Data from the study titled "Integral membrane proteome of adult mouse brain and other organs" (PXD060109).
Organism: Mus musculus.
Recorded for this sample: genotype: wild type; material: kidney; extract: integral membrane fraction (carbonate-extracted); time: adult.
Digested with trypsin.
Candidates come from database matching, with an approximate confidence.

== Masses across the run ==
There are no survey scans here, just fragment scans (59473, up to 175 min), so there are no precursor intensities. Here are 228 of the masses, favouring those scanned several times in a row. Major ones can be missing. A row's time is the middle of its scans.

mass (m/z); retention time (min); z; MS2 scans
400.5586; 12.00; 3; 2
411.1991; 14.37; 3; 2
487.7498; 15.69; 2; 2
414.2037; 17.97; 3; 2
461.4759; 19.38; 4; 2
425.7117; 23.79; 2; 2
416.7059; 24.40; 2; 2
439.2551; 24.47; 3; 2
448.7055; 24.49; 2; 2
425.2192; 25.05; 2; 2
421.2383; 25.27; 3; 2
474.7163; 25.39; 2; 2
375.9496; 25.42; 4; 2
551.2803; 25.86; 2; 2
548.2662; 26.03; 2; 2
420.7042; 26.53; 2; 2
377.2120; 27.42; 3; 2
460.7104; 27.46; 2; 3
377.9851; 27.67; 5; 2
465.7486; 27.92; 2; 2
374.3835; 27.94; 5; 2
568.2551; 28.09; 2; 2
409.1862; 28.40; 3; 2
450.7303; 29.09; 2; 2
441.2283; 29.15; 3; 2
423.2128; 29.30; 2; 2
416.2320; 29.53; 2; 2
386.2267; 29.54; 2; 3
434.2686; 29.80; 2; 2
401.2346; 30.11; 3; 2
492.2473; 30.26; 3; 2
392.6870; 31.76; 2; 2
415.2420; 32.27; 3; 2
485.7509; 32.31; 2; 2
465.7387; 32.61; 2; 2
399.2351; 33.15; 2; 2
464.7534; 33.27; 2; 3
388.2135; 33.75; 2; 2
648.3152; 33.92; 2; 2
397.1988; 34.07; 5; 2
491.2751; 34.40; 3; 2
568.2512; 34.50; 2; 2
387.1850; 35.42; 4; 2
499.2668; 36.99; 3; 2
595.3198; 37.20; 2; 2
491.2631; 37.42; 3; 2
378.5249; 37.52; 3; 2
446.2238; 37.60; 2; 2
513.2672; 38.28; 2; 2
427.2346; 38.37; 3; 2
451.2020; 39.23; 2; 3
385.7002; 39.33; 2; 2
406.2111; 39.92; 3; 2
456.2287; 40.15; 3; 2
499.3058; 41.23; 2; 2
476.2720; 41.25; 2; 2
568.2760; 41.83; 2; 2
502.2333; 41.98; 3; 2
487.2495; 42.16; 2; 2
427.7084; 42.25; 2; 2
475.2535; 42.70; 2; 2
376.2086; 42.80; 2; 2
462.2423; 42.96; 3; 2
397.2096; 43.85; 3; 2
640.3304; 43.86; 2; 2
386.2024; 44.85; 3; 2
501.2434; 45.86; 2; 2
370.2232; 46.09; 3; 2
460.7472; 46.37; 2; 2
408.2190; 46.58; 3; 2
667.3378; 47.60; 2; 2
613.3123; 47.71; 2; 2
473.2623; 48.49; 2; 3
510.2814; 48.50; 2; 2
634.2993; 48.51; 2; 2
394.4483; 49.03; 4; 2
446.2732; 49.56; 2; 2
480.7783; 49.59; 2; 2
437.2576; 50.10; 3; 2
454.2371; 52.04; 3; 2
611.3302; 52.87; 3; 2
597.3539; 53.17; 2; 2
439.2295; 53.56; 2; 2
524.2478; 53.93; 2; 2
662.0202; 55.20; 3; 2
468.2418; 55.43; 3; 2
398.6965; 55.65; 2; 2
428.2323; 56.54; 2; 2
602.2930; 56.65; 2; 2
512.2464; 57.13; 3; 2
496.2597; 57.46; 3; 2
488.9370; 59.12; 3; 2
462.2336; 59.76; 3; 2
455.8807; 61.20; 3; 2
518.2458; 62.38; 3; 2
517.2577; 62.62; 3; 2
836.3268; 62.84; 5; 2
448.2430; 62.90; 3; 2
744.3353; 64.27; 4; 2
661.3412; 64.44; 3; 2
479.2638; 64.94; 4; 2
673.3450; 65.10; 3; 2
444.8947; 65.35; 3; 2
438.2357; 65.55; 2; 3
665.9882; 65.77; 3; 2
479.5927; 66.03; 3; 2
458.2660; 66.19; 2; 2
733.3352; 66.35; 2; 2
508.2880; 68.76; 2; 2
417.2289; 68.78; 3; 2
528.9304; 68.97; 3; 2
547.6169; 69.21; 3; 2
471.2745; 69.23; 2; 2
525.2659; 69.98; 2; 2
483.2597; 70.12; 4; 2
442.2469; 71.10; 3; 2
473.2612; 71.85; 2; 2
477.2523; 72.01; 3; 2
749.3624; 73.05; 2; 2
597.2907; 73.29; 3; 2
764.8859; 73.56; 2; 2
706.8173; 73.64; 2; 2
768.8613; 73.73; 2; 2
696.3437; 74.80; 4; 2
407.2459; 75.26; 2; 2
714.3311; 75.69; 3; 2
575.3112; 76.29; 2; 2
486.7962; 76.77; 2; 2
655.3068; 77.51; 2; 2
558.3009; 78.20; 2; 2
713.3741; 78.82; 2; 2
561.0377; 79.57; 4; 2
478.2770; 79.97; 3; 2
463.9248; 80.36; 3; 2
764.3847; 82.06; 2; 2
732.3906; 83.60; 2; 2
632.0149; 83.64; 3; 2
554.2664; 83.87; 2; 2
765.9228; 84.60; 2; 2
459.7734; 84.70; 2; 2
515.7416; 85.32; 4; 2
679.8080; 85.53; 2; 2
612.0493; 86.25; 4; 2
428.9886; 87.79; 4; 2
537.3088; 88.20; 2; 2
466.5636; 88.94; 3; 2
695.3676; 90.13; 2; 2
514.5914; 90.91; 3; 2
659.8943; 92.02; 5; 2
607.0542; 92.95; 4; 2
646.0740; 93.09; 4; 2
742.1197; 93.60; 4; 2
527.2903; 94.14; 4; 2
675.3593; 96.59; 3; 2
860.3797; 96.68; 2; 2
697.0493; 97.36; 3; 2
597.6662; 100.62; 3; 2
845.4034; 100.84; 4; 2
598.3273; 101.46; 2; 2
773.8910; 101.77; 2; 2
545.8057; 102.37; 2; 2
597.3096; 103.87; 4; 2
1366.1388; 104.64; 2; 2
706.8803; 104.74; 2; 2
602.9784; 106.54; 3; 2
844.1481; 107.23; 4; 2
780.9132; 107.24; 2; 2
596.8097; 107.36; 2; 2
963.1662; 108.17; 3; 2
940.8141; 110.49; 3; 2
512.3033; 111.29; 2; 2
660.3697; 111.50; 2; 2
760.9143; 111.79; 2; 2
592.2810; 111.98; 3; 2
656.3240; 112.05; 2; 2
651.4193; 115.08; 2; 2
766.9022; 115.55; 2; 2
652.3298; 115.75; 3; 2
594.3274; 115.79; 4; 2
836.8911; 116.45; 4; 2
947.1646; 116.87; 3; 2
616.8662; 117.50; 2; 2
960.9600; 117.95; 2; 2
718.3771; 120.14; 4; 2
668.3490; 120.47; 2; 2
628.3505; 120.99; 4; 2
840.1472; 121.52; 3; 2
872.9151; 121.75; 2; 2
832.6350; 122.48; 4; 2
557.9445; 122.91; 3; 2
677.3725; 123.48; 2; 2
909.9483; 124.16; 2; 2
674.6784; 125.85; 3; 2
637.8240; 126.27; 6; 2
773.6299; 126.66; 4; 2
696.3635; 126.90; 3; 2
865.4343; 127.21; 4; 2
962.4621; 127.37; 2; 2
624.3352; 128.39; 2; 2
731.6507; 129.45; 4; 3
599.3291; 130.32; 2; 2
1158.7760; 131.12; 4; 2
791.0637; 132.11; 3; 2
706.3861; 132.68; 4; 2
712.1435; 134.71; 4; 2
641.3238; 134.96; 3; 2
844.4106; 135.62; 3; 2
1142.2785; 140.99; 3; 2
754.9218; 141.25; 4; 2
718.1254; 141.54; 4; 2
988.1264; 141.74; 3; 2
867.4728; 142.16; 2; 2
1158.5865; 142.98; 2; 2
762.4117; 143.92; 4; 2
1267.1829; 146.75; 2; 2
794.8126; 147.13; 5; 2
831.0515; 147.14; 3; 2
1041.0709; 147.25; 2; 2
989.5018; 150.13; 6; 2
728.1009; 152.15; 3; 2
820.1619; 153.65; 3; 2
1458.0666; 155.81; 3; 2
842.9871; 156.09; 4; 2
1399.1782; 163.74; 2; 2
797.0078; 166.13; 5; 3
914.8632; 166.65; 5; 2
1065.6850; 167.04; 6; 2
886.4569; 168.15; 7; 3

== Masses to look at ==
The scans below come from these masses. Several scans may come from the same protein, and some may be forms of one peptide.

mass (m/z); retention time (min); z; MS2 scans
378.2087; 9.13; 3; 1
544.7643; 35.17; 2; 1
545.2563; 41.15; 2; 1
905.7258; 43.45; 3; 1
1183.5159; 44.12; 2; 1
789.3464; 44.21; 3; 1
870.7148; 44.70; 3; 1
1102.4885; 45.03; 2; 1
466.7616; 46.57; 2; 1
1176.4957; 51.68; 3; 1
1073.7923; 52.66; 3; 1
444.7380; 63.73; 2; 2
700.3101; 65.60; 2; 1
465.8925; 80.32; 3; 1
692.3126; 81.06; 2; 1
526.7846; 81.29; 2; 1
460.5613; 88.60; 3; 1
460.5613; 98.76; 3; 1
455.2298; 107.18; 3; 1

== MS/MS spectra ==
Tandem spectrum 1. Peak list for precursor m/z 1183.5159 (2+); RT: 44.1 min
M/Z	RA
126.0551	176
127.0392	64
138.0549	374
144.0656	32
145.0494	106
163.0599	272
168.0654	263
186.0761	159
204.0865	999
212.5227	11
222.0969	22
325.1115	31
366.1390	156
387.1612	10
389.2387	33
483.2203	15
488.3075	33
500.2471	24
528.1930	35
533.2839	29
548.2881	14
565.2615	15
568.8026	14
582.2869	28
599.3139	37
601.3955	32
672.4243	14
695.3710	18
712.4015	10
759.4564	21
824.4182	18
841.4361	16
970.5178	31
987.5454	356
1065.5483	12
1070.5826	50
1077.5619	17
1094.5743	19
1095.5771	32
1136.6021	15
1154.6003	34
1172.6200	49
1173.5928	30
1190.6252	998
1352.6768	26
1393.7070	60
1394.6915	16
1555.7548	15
Top hit: N[+1378.4757]NSALVLEK
Assignment confidence: 0.90
From: Transmembrane and immunoglobulin domain-containing protein 1 (Tmigd1, Q9D7L8)
Assignments: {"HexNAc oxonium": 204.0865, "Y1": 1190.6252, "HexNAc fragment oxonium": 138.0549, "Y0": 987.5454, "HexNAc-2H2O oxonium": 168.0654, "HexNAc-H2O oxonium": 186.0761, "HexHexNAc oxonium": 366.1390, "Y2": 1393.7070, "b6": 599.3139, "Hex2HexNAc oxonium": 528.1930, "y3": 389.2387, "y4": 488.3075, "HexNAc fragment oxonium": 144.0656, "y5": 601.3955, "b6-NH3": 582.2869, "b5": 500.2471, "y7": 759.4564, "b7-NH3": 695.3710, "b8-NH3": 824.4182, "b8": 841.4361, "b5-NH3": 483.2203, "Y3": 1555.7548, "y6": 672.4243, "b4": 387.1612, "b7": 712.4015}

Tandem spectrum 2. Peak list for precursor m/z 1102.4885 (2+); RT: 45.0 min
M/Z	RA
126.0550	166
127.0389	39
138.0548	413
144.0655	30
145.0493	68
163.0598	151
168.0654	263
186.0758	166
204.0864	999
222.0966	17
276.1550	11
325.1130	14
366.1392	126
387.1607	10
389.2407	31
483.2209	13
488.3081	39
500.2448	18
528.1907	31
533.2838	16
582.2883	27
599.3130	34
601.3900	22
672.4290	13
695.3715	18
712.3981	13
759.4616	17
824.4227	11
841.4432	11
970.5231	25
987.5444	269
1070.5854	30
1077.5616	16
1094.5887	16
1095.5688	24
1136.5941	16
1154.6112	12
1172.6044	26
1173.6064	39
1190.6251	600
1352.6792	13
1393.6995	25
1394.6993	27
Top hit: N[+1216.4229]NSALVLEK
Assignment confidence: 0.90
From: Transmembrane and immunoglobulin domain-containing protein 1 (Tmigd1, Q9D7L8)
Assignments: {"HexNAc oxonium": 204.0864, "Y1": 1190.6251, "HexNAc fragment oxonium": 138.0548, "Y0": 987.5444, "HexNAc-2H2O oxonium": 168.0654, "HexNAc-H2O oxonium": 186.0758, "HexHexNAc oxonium": 366.1392, "y4": 488.3081, "b6": 599.3130, "y3": 389.2407, "Hex2HexNAc oxonium": 528.1907, "HexNAc fragment oxonium": 144.0655, "Y2 iso1": 1394.6993, "b6-NH3": 582.2883, "Y2": 1393.6995, "y5": 601.3900, "b7-NH3": 695.3715, "b5": 500.2448, "y7": 759.4616, "b5-NH3": 483.2209, "b7": 712.3981, "y6": 672.4290, "b8-NH3": 824.4227, "b8": 841.4432, "y2": 276.1550, "b4": 387.1607}

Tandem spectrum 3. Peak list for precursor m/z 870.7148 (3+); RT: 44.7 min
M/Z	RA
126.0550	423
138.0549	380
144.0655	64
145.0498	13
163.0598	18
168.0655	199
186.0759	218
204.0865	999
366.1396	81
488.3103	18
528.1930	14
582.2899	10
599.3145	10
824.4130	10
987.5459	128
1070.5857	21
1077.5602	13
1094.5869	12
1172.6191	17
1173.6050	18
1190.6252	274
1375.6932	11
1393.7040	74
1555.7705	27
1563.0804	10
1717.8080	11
Top hit: N[+1622.5816]NSALVLEK
Assignment confidence: 0.90
From: Transmembrane and immunoglobulin domain-containing protein 1 (Tmigd1, Q9D7L8)
Assignments: {"HexNAc oxonium": 204.0865, "HexNAc fragment oxonium": 138.0549, "Y1": 1190.6252, "HexNAc-H2O oxonium": 186.0759, "HexNAc-2H2O oxonium": 168.0655, "Y0": 987.5459, "HexHexNAc oxonium": 366.1396, "Y2": 1393.7040, "HexNAc fragment oxonium": 144.0655, "Y3": 1555.7705, "y4": 488.3103, "Hex2HexNAc oxonium": 528.1930, "Y4": 1717.8080, "b6": 599.3145, "b8-NH3": 824.4130, "b6-NH3": 582.2899}

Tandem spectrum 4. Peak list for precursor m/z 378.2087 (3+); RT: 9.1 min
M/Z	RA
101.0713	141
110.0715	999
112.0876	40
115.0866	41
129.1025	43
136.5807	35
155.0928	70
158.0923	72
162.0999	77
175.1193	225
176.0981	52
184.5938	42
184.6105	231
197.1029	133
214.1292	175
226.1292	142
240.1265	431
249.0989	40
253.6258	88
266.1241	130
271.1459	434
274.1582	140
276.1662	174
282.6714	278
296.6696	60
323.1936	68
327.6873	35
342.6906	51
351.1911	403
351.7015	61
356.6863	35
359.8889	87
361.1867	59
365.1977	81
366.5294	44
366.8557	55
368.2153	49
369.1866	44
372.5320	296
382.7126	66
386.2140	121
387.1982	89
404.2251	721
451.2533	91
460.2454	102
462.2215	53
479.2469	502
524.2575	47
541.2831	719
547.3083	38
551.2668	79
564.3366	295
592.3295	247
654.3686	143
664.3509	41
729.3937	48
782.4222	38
Top hit: GRHQIHQTR
Assignment confidence: 0.99
From: Transmembrane and immunoglobulin domain-containing protein 1 (Tmigd1, Q9D7L8)
Assignments: {"Imm-H": 110.0715, "y3": 404.2251, "y4": 541.2831, "b4": 479.2469, "y4++": 271.1459, "b4++": 240.1265, "b3": 351.1911, "prec-NH3+++": 372.5320, "a5": 564.3366, "b5": 592.3295, "y1": 175.1193, "b2": 214.1292, "y2": 276.1662, "y5": 654.3686, "Imm-Q": 101.0713, "b2-NH3": 197.1029, "internal HQ": 266.1241, "y3-H2O": 386.2140, "y7++": 460.2454, "a4": 451.2533, "y3-NH3": 387.1982, "b6++": 365.1977, "y1-NH3": 158.0923, "a3": 323.1936, "y6-H2O++": 382.7126, "b5++": 296.6696, "b4-NH3": 462.2215, "b3++": 176.0981, "b6": 729.3937, "y4-NH3": 524.2575, "Imm-R-NH3": 112.0876, "y6": 782.4222, "b6-NH3++": 356.6863, "y5++": 327.6873}

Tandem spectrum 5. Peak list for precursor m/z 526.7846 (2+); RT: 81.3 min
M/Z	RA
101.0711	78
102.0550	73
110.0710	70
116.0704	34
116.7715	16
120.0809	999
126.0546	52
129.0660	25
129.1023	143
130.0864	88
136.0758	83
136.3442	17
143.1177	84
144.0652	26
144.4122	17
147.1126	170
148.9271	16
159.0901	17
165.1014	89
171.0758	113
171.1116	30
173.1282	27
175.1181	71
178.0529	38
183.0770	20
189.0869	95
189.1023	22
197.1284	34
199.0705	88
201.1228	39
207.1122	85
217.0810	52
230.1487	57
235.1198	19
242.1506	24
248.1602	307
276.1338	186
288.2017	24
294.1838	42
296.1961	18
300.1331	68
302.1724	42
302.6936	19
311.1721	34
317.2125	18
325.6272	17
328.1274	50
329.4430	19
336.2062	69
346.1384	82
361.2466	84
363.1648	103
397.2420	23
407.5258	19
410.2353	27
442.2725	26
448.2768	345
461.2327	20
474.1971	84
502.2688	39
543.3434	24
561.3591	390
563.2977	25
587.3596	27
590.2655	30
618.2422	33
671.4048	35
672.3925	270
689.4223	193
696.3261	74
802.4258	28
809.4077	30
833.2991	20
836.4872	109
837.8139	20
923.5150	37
Top hit: ESFQLSITK
Assignment confidence: 0.99
From: Transmembrane and immunoglobulin domain-containing protein 1 (Tmigd1, Q9D7L8)
Assignments: {"Imm-F": 120.0809, "y5": 561.3591, "y4": 448.2768, "y2": 248.1602, "y6-NH3": 672.3925, "y6": 689.4223, "internal FQ": 276.1338, "y1": 147.1126, "y1-H2O": 129.1023, "y7": 836.4872, "internal SFQ": 363.1648, "a2": 189.0869, "y1-NH3": 130.0864, "b2-H2O": 199.0705, "b4-H2O": 474.1971, "y3": 361.2466, "b3-H2O": 346.1384, "Imm-Q": 101.0711, "a1": 102.0550, "y6-H2O++": 336.2062, "y2-H2O": 230.1487, "b2": 217.0810, "internal SIT": 302.1724, "internal LS": 201.1228, "y8": 923.5150, "y6-H2O": 671.4048, "y7-NH3++": 410.2353, "internal LS-CO": 173.1282, "internal QL": 242.1506, "y5-H2O": 543.3434}

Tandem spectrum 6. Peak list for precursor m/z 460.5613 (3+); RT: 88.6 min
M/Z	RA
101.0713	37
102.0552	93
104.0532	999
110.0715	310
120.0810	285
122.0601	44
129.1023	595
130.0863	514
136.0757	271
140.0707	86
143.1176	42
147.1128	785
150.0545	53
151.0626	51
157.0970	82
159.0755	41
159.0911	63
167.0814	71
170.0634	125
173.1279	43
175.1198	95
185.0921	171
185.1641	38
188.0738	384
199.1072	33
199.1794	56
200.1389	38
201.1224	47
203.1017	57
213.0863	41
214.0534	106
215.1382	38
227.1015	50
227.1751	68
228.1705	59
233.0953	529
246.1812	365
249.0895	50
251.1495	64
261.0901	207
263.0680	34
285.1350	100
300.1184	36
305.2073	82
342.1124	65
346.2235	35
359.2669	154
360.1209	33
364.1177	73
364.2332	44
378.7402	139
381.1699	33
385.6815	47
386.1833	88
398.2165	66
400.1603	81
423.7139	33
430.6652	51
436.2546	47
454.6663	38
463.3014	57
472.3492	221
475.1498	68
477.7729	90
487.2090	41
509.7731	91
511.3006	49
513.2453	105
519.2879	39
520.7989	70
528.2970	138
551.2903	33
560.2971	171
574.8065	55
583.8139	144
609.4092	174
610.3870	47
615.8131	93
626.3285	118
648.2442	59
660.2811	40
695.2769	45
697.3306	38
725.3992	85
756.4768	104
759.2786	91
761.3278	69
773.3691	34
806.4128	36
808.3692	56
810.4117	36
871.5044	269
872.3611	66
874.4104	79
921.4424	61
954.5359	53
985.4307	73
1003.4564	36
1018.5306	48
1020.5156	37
Top hit: METM[+15.9949]DFHLLVK
Assignment confidence: 0.99
From: Transmembrane and immunoglobulin domain-containing protein 1 (Tmigd1, Q9D7L8)
Assignments: {"Imm-M": 104.0532, "y1": 147.1128, "y1-H2O": 129.1023, "a2": 233.0953, "y1-NH3": 130.0863, "y2": 246.1812, "Imm-H": 110.0715, "Imm-F": 120.0810, "y7": 871.5044, "y4": 472.3492, "b2": 261.0901, "y5": 609.4092, "y9++": 560.2971, "y3": 359.2669, "y6++": 378.7402, "y9-CH4SO++": 528.2970, "internal DFHL": 513.2453, "y6": 756.4768, "internal FH": 285.1350, "Imm-E": 102.0552, "y10-H2O++": 615.8131, "y8++": 509.7731, "y8-CH4SO++": 477.7729, "y5++": 305.2073, "internal DFH": 400.1603, "internal TM[+15.9949]D": 364.1177, "internal LL": 227.1751, "internal FHL": 398.2165, "internal HL": 251.1495, "y2-H2O": 228.1705, "internal HLLV": 463.3014, "internal LL-CO": 199.1794, "y8-CH4SO": 954.5359, "internal TM[+15.9949]": 249.0895, "internal FHLL": 511.3006, "y8": 1018.5306, "y7++": 436.2546, "internal HLL": 364.2332, "b7++": 454.6663, "internal M[+15.9949]D": 263.0680, "y9-H2O++": 551.2903}

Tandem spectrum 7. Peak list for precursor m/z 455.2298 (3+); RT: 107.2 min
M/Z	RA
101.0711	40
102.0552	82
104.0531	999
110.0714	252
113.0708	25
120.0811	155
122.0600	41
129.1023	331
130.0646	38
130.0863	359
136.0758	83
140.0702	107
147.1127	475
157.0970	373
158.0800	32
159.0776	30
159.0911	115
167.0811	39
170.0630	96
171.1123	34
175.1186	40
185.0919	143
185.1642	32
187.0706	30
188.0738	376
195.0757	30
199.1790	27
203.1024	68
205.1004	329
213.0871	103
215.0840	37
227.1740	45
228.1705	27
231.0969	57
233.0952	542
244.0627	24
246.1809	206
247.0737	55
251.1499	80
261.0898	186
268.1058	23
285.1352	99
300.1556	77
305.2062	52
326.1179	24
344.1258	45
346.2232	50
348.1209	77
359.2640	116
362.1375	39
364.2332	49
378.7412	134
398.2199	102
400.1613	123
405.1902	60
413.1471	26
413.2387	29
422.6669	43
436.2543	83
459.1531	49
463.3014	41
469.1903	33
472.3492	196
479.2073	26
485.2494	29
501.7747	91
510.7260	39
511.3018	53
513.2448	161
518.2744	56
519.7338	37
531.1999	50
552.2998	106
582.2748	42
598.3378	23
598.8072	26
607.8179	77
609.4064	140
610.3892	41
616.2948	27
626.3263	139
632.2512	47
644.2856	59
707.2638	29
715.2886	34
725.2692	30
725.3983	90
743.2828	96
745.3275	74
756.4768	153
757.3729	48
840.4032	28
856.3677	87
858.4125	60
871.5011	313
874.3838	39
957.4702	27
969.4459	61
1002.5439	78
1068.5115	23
Compared with scan 6, this peptide measures about 15.99 Da lighter. Shared peaks include scan 6's y3, y4, y5, y5++, y6, y6++, y7 and y7++. Shifted by that mass, divided by the ion's charge: scan 6's y8 to 1002.5439, y8++ to 501.7747, y9++ to 552.2998.
Top hit: METMDFHLLVK
Assignment confidence: 0.99
From: Transmembrane and immunoglobulin domain-containing protein 1 (Tmigd1, Q9D7L8)
Assignments: {"Imm-M": 104.0531, "a2": 233.0952, "y1": 147.1127, "y1-NH3": 130.0863, "y1-H2O": 129.1023, "y7": 871.5011, "Imm-H": 110.0714, "y2": 246.1809, "y4": 472.3492, "b2": 261.0898, "internal DFHL": 513.2448, "Imm-F": 120.0811, "y6": 756.4768, "y5": 609.4064, "y6++": 378.7412, "internal DFH": 400.1613, "y3": 359.2640, "y9++": 552.2998, "internal ET-H2O": 213.0871, "internal FHL": 398.2199, "internal FH": 285.1352, "y8++": 501.7747, "y7++": 436.2543, "Imm-E": 102.0552, "internal HL": 251.1499, "y8": 1002.5439, "y10-H2O++": 607.8179, "internal TMD": 348.1209, "internal ET-CO": 203.1024, "internal ET": 231.0969, "internal MD": 247.0737, "internal FHLL": 511.3018, "y5++": 305.2062, "internal MDFH": 531.1999, "internal HLL": 364.2332, "internal LL": 227.1740, "b3-H2O": 344.1258, "internal HLLV": 463.3014, "b3": 362.1375, "y2-H2O": 228.1705, "internal LL-CO": 199.1790}

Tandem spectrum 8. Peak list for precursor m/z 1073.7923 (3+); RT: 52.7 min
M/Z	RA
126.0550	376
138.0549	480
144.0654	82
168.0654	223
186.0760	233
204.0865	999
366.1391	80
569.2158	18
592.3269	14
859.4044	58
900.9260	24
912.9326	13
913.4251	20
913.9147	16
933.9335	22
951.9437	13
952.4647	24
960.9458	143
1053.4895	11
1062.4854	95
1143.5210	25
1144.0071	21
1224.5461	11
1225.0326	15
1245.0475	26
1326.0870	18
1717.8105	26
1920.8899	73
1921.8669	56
Top hit: unknown

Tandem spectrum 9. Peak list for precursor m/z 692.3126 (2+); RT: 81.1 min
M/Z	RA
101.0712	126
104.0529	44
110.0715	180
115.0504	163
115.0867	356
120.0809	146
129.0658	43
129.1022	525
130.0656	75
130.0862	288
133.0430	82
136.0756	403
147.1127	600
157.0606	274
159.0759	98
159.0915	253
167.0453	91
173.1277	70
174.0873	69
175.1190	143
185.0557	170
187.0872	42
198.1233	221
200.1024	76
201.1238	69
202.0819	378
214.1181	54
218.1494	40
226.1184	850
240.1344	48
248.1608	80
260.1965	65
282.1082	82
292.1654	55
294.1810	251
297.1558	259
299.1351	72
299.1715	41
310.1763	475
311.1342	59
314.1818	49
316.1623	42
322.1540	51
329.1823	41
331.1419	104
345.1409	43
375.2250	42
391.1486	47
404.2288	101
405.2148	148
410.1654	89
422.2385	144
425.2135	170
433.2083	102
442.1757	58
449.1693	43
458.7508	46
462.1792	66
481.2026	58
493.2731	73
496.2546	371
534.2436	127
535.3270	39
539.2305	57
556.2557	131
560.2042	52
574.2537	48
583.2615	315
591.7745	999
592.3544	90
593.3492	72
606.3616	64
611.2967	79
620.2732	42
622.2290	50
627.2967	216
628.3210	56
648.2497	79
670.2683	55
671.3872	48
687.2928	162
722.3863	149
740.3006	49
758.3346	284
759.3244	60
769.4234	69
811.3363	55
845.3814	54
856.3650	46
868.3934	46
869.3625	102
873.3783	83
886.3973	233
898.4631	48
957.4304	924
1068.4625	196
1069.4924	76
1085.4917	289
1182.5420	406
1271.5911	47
Top hit: SNPQAQMMWYK
Assignment confidence: 0.99
From: Transmembrane and immunoglobulin domain-containing protein 1 (Tmigd1, Q9D7L8)
Assignments: {"y9++": 591.7745, "y7": 957.4304, "internal PQ": 226.1184, "y1": 147.1127, "y1-H2O": 129.1022, "y2": 310.1763, "y9": 1182.5420, "Imm-Y": 136.0756, "b2": 202.0819, "y3": 496.2546, "y9-NH3++": 583.2615, "y8": 1085.4917, "y1-NH3": 130.0862, "y5": 758.3346, "internal PQA": 297.1558, "Imm-W": 159.0915, "y6": 886.3973, "internal PQ-CO": 198.1233, "y4": 627.2967, "y8-NH3": 1068.4625, "internal PQAQ": 425.2135, "b2-NH3": 185.0557, "internal PQAQMM": 687.2928, "internal PQAQM": 556.2557, "Imm-Q": 101.0712, "internal AQM": 331.1419, "y6-NH3": 869.3625, "b4-NH3": 410.1654, "b3-NH3": 282.1082, "internal QA": 200.1024, "b3": 299.1351, "a2": 174.0873, "b5-NH3": 481.2026, "y2-H2O": 292.1654, "b7-NH3": 740.3006, "internal QMM": 391.1486, "Imm-M": 104.0529, "internal MMW": 449.1693}
Probably co-isolated: LSDGNEYLFQAK (2+, m/z 692.84): b2 201.1238, y2 218.1494, y4 493.2731, y5 606.3616, y6 769.4234, y7 898.4631, y11 1271.5911

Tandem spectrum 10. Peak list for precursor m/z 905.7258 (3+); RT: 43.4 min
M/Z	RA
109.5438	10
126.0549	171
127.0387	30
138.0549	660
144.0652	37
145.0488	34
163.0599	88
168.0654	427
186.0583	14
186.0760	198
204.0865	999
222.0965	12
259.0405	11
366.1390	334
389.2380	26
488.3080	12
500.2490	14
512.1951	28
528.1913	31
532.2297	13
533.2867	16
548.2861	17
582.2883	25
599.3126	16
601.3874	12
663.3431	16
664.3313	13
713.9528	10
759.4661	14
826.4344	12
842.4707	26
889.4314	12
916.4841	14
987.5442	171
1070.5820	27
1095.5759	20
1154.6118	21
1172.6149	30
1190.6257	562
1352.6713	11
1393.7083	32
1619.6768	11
Top hit: N[+1727.6130]NSALVLEK
Assignment confidence: 0.90
From: Transmembrane and immunoglobulin domain-containing protein 1 (Tmigd1, Q9D7L8)
Assignments: {"HexNAc oxonium": 204.0865, "HexNAc fragment oxonium": 138.0549, "Y1": 1190.6257, "HexNAc-2H2O oxonium": 168.0654, "HexHexNAc oxonium": 366.1390, "HexNAc-H2O oxonium": 186.0760, "Y0": 987.5442, "HexNAc fragment oxonium": 144.0652, "Y2": 1393.7083, "Hex2HexNAc oxonium": 528.1913, "HexHexNAcFuc oxonium": 512.1951, "y3": 389.2380, "b6-NH3": 582.2883, "b6": 599.3126, "y7": 759.4661, "b5": 500.2490, "y5": 601.3874, "y4": 488.3080}

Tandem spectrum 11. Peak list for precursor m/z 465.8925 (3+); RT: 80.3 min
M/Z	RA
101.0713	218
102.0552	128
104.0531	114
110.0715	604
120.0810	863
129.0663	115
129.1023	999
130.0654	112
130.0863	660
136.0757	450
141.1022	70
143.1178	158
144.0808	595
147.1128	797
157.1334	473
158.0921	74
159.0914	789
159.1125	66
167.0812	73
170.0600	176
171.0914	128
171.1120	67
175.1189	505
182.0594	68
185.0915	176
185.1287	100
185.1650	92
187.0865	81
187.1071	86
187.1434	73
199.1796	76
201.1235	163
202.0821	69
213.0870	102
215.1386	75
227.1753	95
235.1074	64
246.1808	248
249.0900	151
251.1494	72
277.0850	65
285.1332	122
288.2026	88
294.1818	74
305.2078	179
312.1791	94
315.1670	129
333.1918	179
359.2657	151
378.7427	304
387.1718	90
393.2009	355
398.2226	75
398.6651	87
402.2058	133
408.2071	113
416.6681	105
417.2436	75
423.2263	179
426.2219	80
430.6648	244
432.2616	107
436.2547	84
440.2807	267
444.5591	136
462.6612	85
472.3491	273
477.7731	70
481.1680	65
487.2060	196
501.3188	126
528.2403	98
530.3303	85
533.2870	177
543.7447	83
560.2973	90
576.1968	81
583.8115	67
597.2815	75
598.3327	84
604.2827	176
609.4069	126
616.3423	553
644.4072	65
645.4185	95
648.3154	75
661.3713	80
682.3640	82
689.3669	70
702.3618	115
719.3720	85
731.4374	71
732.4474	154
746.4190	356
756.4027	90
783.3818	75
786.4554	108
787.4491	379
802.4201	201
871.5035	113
Compared with scan 6, the neutral mass is about 15.99 Da heavier. Shared peaks include that scan's y3, y4, y5, y5++, y6++, y7, y7++ and y9++. Shifted by that mass, divided by the ion's charge: scan 6's b2 to 277.0850, b7++ to 462.6612.
Top hit: M[+15.9949]ETM[+15.9949]DFHLLVK
Assignment confidence: 0.99
From: Transmembrane and immunoglobulin domain-containing protein 1 (Tmigd1, Q9D7L8)
Assignments: {"y1-H2O": 129.1023, "Imm-F": 120.0810, "y1": 147.1128, "y1-NH3": 130.0863, "Imm-H": 110.0715, "y6++": 378.7427, "y4": 472.3491, "y2": 246.1808, "y5++": 305.2078, "a2": 249.0900, "y3": 359.2657, "prec-CH4SO+++": 444.5591, "Imm-E": 102.0552, "y5": 609.4069, "Imm-M": 104.0531, "y7": 871.5035, "b2-CH4SO": 213.0870, "y9++": 560.2973, "b7++": 462.6612, "y7++": 436.2547, "b5-CH4SO": 576.1968, "b2": 277.0850}

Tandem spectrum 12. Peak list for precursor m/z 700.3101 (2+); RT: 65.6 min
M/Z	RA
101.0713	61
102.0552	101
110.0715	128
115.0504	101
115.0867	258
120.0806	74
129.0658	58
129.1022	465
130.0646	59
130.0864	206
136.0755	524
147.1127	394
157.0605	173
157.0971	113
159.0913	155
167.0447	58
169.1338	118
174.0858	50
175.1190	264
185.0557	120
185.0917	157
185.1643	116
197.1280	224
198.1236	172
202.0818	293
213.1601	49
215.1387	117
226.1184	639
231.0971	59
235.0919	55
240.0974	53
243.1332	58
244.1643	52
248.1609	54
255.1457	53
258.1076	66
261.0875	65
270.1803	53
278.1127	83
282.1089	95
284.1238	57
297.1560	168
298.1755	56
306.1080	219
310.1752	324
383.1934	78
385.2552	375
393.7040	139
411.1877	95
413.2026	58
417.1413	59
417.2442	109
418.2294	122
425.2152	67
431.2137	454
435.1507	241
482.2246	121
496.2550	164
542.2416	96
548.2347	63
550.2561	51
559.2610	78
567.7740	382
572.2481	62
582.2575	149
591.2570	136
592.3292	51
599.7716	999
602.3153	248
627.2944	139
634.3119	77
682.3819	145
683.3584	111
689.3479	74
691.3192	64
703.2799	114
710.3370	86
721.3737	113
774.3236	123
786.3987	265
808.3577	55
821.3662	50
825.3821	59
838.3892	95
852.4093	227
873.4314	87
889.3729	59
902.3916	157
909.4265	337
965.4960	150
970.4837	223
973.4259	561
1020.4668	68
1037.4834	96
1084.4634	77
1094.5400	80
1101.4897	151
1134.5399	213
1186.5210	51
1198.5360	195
Compared with scan 9, this peptide measures about 16.00 Da heavier. The peaks in common include that scan's b2, y1, y2, y3 and y4. Moved by the same mass: scan 9's y5 to 774.3236, y6 to 902.3916, y7 to 973.4259, y8 to 1101.4897, y9 to 1198.5360.
Top hit: SNPQAQM[+15.9949]MWYK
Assignment confidence: 0.95
From: Transmembrane and immunoglobulin domain-containing protein 1 (Tmigd1, Q9D7L8)
Assignments: {"y9++": 599.7716, "y7": 973.4259, "Imm-Y": 136.0755, "y1-H2O": 129.1022, "y1": 147.1127, "y9-CH4SO++": 567.7740, "y7-CH4SO": 909.4265, "y2": 310.1752, "b2": 202.0818, "y9-CH4SO": 1134.5399, "y1-NH3": 130.0864, "y9": 1198.5360, "internal PQA": 297.1560, "y3": 496.2550, "y6": 902.3916, "Imm-W": 159.0913, "y8": 1101.4897, "y4": 627.2944, "y9-NH3++": 591.2570, "y5": 774.3236, "b2-NH3": 185.0557, "y8-CH4SO": 1037.4834, "b3-NH3": 282.1089, "y6-CH4SO": 838.3892, "y8-NH3": 1084.4634, "internal PQAQ": 425.2152, "internal PQAQM[+15.9949]": 572.2481, "Imm-Q": 101.0713, "a2": 174.0858}

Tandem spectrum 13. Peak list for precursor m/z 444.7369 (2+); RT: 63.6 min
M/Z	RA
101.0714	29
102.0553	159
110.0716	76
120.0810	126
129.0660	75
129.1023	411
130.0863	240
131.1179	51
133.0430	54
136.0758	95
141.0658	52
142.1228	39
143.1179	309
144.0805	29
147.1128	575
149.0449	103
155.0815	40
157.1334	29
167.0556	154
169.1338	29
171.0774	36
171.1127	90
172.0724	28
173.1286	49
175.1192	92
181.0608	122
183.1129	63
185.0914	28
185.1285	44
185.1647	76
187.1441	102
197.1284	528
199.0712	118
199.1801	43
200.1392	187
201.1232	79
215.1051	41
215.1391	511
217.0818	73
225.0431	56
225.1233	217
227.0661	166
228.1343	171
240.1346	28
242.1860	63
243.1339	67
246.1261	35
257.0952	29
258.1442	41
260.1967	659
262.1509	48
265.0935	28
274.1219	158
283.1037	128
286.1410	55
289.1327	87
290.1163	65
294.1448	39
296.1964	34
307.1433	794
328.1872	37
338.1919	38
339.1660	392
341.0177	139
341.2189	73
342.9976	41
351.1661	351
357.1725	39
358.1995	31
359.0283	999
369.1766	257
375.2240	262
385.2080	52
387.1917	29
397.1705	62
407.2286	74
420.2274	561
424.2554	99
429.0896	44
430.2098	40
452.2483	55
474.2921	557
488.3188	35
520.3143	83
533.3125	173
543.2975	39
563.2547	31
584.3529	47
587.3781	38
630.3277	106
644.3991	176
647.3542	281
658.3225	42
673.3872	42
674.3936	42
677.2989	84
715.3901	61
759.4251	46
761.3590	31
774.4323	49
Top hit: EDGIVDLK
Assignment confidence: 0.99
From: Transmembrane and immunoglobulin domain-containing protein 1 (Tmigd1, Q9D7L8)
Assignments: {"y2": 260.1967, "y1": 147.1128, "y4": 474.2921, "y1-H2O": 129.1023, "y3": 375.2240, "y1-NH3": 130.0863, "y6": 644.3991, "b2-H2O": 227.0661, "a1": 102.0553, "a2": 217.0818, "y2-H2O": 242.1860, "b4-H2O": 397.1705, "internal DGI": 286.1410, "internal DGIV": 385.2080, "y7": 759.4251, "y5": 587.3781, "internal IVD": 328.1872, "y3-NH3": 358.1995}

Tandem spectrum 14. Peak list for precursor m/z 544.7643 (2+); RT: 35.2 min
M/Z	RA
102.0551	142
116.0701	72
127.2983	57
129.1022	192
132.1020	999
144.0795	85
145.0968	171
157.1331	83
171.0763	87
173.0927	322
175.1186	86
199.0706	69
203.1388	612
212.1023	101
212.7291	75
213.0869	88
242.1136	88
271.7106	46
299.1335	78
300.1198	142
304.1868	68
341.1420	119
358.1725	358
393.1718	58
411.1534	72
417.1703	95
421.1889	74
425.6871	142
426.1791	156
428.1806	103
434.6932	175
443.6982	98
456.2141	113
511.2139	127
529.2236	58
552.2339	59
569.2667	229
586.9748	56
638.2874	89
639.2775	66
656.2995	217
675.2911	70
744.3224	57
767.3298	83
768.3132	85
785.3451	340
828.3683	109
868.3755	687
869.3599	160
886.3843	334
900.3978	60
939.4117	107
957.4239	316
Top hit: KNDPNSETAL
Assignment confidence: 0.99
From: Transmembrane and immunoglobulin domain-containing protein 1 (Tmigd1, Q9D7L8)
Assignments: {"y1": 132.1020, "b8-H2O": 868.3755, "y2": 203.1388, "b3": 358.1725, "b7": 785.3451, "b8": 886.3843, "internal TA": 173.0927, "b9": 957.4239, "b5": 569.2667, "b6": 656.2995, "b8-H2O++": 434.6932, "internal TA-CO": 145.0968, "b8-NH3": 869.3599, "Imm-E": 102.0551, "b3-NH3": 341.1420, "y8-H2O": 828.3683, "b9-H2O": 939.4117, "internal PNSE": 428.1806, "internal PN": 212.1023, "b8++": 443.6982, "b6-H2O": 638.2874, "internal DP": 213.0869, "b7-NH3": 768.3132, "b7-H2O": 767.3298, "internal PNS": 299.1335, "y3": 304.1868, "b6-NH3": 639.2775, "b5-NH3": 552.2339, "internal PNSET": 529.2236, "b7++": 393.1718}

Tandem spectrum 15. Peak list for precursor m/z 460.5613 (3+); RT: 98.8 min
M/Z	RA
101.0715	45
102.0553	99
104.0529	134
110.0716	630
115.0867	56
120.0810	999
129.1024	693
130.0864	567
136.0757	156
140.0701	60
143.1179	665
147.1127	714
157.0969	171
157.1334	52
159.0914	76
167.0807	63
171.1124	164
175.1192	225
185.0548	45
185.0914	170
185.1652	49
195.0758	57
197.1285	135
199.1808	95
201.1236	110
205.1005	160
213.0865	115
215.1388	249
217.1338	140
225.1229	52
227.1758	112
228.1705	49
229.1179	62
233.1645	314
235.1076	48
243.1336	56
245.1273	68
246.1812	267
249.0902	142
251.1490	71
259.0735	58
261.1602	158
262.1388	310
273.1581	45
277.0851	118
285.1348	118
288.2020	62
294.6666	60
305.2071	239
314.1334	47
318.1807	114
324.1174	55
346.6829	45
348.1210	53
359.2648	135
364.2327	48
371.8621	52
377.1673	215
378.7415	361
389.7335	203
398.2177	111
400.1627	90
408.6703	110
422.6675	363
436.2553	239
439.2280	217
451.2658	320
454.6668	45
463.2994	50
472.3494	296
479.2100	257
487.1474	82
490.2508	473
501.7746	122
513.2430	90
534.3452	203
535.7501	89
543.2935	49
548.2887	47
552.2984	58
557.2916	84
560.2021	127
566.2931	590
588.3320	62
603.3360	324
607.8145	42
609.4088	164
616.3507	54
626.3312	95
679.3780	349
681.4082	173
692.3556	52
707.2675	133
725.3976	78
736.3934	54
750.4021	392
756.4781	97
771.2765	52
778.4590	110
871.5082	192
The same precursor as scan 6, but 10 min later. A modification may sit on another residue here, which would move the fragments between the two sites. Recurring here: that scan's y3, y4, y5, y5++, y6, y6++, y7 and y7++.
Top hit: M[+15.9949]ETMDFHLLVK
Assignment confidence: 0.99
From: Transmembrane and immunoglobulin domain-containing protein 1 (Tmigd1, Q9D7L8)
Assignments: {"Imm-F": 120.0810, "y1": 147.1127, "y1-H2O": 129.1024, "Imm-H": 110.0716, "y1-NH3": 130.0864, "y6++": 378.7415, "y4": 472.3494, "y2": 246.1812, "y5++": 305.2071, "y7++": 436.2553, "prec-CH4SO+++": 439.2280, "y7": 871.5082, "y5": 609.4088, "a2": 249.0902, "y3": 359.2648, "Imm-M": 104.0529, "b6-CH4SO": 707.2675, "b5-CH4SO": 560.2021, "y8++": 501.7746, "b2": 277.0851, "b2-CH4SO": 213.0865, "internal FHL": 398.2177, "Imm-E": 102.0553, "y6": 756.4781, "internal DFHL": 513.2430, "internal DFH": 400.1627, "y9++": 552.2984, "b2-H2O": 259.0735, "internal TMD": 348.1210, "internal HLLV": 463.2994, "y9-H2O++": 543.2935, "y2-H2O": 228.1705, "internal HLL": 364.2327, "b3-CH4SO": 314.1334, "b7++": 454.6668, "y10-H2O++": 607.8145}
Probably co-isolated: GLFIIDDK (2+, m/z 460.76): b2 171.1124, y2 262.1388, b3 318.1807, y3 377.1673, y4 490.2508, y5 603.3360, y6 750.4021

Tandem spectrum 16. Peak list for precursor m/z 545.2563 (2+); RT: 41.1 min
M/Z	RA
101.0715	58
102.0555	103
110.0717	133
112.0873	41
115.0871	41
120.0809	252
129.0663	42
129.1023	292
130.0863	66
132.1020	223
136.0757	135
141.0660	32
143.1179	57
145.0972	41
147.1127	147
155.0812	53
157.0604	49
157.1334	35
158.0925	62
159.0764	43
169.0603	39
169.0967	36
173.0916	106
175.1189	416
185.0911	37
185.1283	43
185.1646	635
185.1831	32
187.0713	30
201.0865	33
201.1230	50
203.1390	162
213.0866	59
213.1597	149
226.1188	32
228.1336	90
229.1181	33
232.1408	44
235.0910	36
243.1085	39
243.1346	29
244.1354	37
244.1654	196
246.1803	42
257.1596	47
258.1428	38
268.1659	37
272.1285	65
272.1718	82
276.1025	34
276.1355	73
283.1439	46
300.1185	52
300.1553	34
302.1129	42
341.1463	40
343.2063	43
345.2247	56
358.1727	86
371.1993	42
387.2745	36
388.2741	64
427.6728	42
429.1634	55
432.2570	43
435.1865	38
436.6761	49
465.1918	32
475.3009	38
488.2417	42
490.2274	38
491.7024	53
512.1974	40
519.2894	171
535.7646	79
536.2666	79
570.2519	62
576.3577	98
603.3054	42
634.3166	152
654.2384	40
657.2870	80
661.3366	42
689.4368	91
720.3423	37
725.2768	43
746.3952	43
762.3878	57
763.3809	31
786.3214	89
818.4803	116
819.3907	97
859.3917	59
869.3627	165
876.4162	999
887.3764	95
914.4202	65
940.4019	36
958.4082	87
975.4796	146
Relative to scan 14, the neutral mass is about 0.98 Da heavier. Shared peaks include scan 14's b3, y1 and y2. Shifted by that mass: scan 14's b5 to 570.2519, b6 to 657.2870, b7 to 786.3214, b8 to 887.3764, b9 to 958.4082.
Top hit: KNDPN[+0.9840]SETAL
Assignment confidence: 0.85
From: Transmembrane and immunoglobulin domain-containing protein 1 (Tmigd1, Q9D7L8)
Assignments: {"y1": 132.1020, "b8-H2O": 869.3627, "y2": 203.1390, "Imm-E": 102.0555, "b8": 887.3764, "b7": 786.3214, "b9": 958.4082, "b3": 358.1727, "b6": 657.2870, "b5": 570.2519, "y2-H2O": 185.1283, "b3-NH3": 341.1463, "b8-H2O++": 435.1865, "b9-H2O": 940.4019, "b2-NH3": 226.1188}

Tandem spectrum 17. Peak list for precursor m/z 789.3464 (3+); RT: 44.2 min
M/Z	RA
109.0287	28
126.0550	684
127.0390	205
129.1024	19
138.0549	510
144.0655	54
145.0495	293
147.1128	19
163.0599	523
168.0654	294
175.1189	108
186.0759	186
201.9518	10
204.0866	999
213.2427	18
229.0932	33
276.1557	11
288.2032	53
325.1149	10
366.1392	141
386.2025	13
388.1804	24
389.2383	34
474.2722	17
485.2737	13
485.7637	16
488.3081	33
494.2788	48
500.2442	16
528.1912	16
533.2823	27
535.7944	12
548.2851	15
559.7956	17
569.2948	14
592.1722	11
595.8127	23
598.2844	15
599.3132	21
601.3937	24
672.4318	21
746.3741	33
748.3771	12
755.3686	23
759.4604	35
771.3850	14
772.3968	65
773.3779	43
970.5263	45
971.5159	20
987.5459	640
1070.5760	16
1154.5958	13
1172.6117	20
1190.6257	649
Top hit: N[+1378.4757]NSALVLEK
Assignment confidence: 0.90
From: Transmembrane and immunoglobulin domain-containing protein 1 (Tmigd1, Q9D7L8)
Assignments: {"HexNAc oxonium": 204.0866, "Y1": 1190.6257, "Y0": 987.5459, "HexNAc fragment oxonium": 138.0549, "HexNAc-2H2O oxonium": 168.0654, "HexNAc-H2O oxonium": 186.0759, "HexHexNAc oxonium": 366.1392, "HexNAc fragment oxonium": 144.0655, "Y0++": 494.2788, "y7": 759.4604, "y3": 389.2383, "b2": 229.0932, "y4": 488.3081, "y5": 601.3937, "Y1++": 595.8127, "b6": 599.3132, "y6": 672.4318, "y1": 147.1128, "y1-H2O": 129.1024, "Hex2HexNAc oxonium": 528.1912, "b5": 500.2442, "internal NSAL": 386.2025, "y2": 276.1557}

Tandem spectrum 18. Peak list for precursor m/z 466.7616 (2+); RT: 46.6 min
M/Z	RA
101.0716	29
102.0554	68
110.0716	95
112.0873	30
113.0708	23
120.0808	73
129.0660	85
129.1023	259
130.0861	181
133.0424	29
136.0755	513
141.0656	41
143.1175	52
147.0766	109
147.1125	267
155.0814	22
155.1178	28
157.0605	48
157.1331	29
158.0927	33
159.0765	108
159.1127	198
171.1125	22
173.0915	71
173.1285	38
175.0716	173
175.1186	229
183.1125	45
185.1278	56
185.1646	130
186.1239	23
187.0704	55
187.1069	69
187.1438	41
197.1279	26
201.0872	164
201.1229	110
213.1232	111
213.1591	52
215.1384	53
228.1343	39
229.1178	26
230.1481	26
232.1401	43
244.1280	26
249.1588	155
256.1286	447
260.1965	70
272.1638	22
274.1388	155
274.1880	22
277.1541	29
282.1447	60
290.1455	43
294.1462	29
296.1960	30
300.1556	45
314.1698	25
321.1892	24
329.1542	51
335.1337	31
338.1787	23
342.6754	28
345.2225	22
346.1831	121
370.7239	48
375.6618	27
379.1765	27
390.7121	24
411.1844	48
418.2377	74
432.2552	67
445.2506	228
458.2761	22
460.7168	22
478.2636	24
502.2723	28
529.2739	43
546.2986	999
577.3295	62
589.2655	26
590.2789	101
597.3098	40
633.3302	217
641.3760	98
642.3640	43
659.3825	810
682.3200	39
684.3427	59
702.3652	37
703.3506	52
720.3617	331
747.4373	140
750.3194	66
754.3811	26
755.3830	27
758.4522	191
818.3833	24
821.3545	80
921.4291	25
Top hit: SSVLTVNGR
Assignment confidence: 0.99
From: Transmembrane and immunoglobulin domain-containing protein 1 (Tmigd1, Q9D7L8)
Assignments: {"y5": 546.2986, "y6": 659.3825, "b3-H2O": 256.1286, "y1": 175.1186, "y4": 445.2506, "internal SV-CO": 159.1127, "y7": 758.4522, "b2": 175.0716, "b3": 274.1388, "internal VL-CO": 185.1646, "y3": 346.1831, "internal TV": 201.1229, "a2": 147.0766, "y6-H2O": 641.3760, "internal SV": 187.1069, "internal LT": 215.1384, "internal VL": 213.1591, "y3-NH3": 329.1542, "b2-H2O": 157.0605, "y7-H2O++": 370.7239, "internal TV-H2O": 183.1125, "y5-NH3": 529.2739, "y2": 232.1401, "internal LT-CO": 187.1438, "internal TV-CO": 173.1285, "y1-NH3": 158.0927, "Imm-R-NH3": 112.0873, "internal LT-H2O": 197.1279, "y6-H2O++": 321.1892}

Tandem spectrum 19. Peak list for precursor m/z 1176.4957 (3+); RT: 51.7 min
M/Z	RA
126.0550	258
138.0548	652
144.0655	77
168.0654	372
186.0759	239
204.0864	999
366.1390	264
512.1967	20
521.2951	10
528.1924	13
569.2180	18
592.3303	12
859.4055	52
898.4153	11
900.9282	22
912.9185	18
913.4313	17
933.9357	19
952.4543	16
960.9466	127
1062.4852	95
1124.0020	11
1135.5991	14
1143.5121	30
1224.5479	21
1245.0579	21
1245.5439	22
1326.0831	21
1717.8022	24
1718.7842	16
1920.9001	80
Top hit: unknown

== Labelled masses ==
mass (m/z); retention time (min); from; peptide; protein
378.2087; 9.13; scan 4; GRHQIHQTR; Tmigd1
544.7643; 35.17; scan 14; KNDPNSETAL; Tmigd1
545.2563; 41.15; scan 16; KNDPN[+0.9840]SETAL; Tmigd1
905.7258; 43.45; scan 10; N[+1727.6130]NSALVLEK; Tmigd1
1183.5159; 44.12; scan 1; N[+1378.4757]NSALVLEK; Tmigd1
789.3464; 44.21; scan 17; N[+1378.4757]NSALVLEK; Tmigd1
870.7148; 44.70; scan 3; N[+1622.5816]NSALVLEK; Tmigd1
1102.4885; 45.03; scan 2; N[+1216.4229]NSALVLEK; Tmigd1
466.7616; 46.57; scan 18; SSVLTVNGR; Tmigd1
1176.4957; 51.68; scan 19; no label; -
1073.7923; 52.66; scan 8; no label; -
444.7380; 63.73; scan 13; EDGIVDLK; Tmigd1
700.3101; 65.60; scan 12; SNPQAQM[+15.9949]MWYK; Tmigd1
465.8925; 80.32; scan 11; M[+15.9949]ETM[+15.9949]DFHLLVK; Tmigd1
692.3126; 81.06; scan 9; SNPQAQMMWYK; Tmigd1
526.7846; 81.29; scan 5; ESFQLSITK; Tmigd1
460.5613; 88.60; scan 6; METM[+15.9949]DFHLLVK; Tmigd1
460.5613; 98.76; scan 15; M[+15.9949]ETMDFHLLVK; Tmigd1
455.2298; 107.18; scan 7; METMDFHLLVK; Tmigd1

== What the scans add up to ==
- Scans 1, 2, 3, 4, 5, 6, 7, 9, 10, 11, 12, 13, 14, 15, 16, 17 and 18: 8 peptides of Transmembrane and immunoglobulin domain-containing protein 1 (Tmigd1, Q9D7L8). These scans cover residues 27-35, 69-76, 146-183, 202-212 and 252-261 of its 261 residues.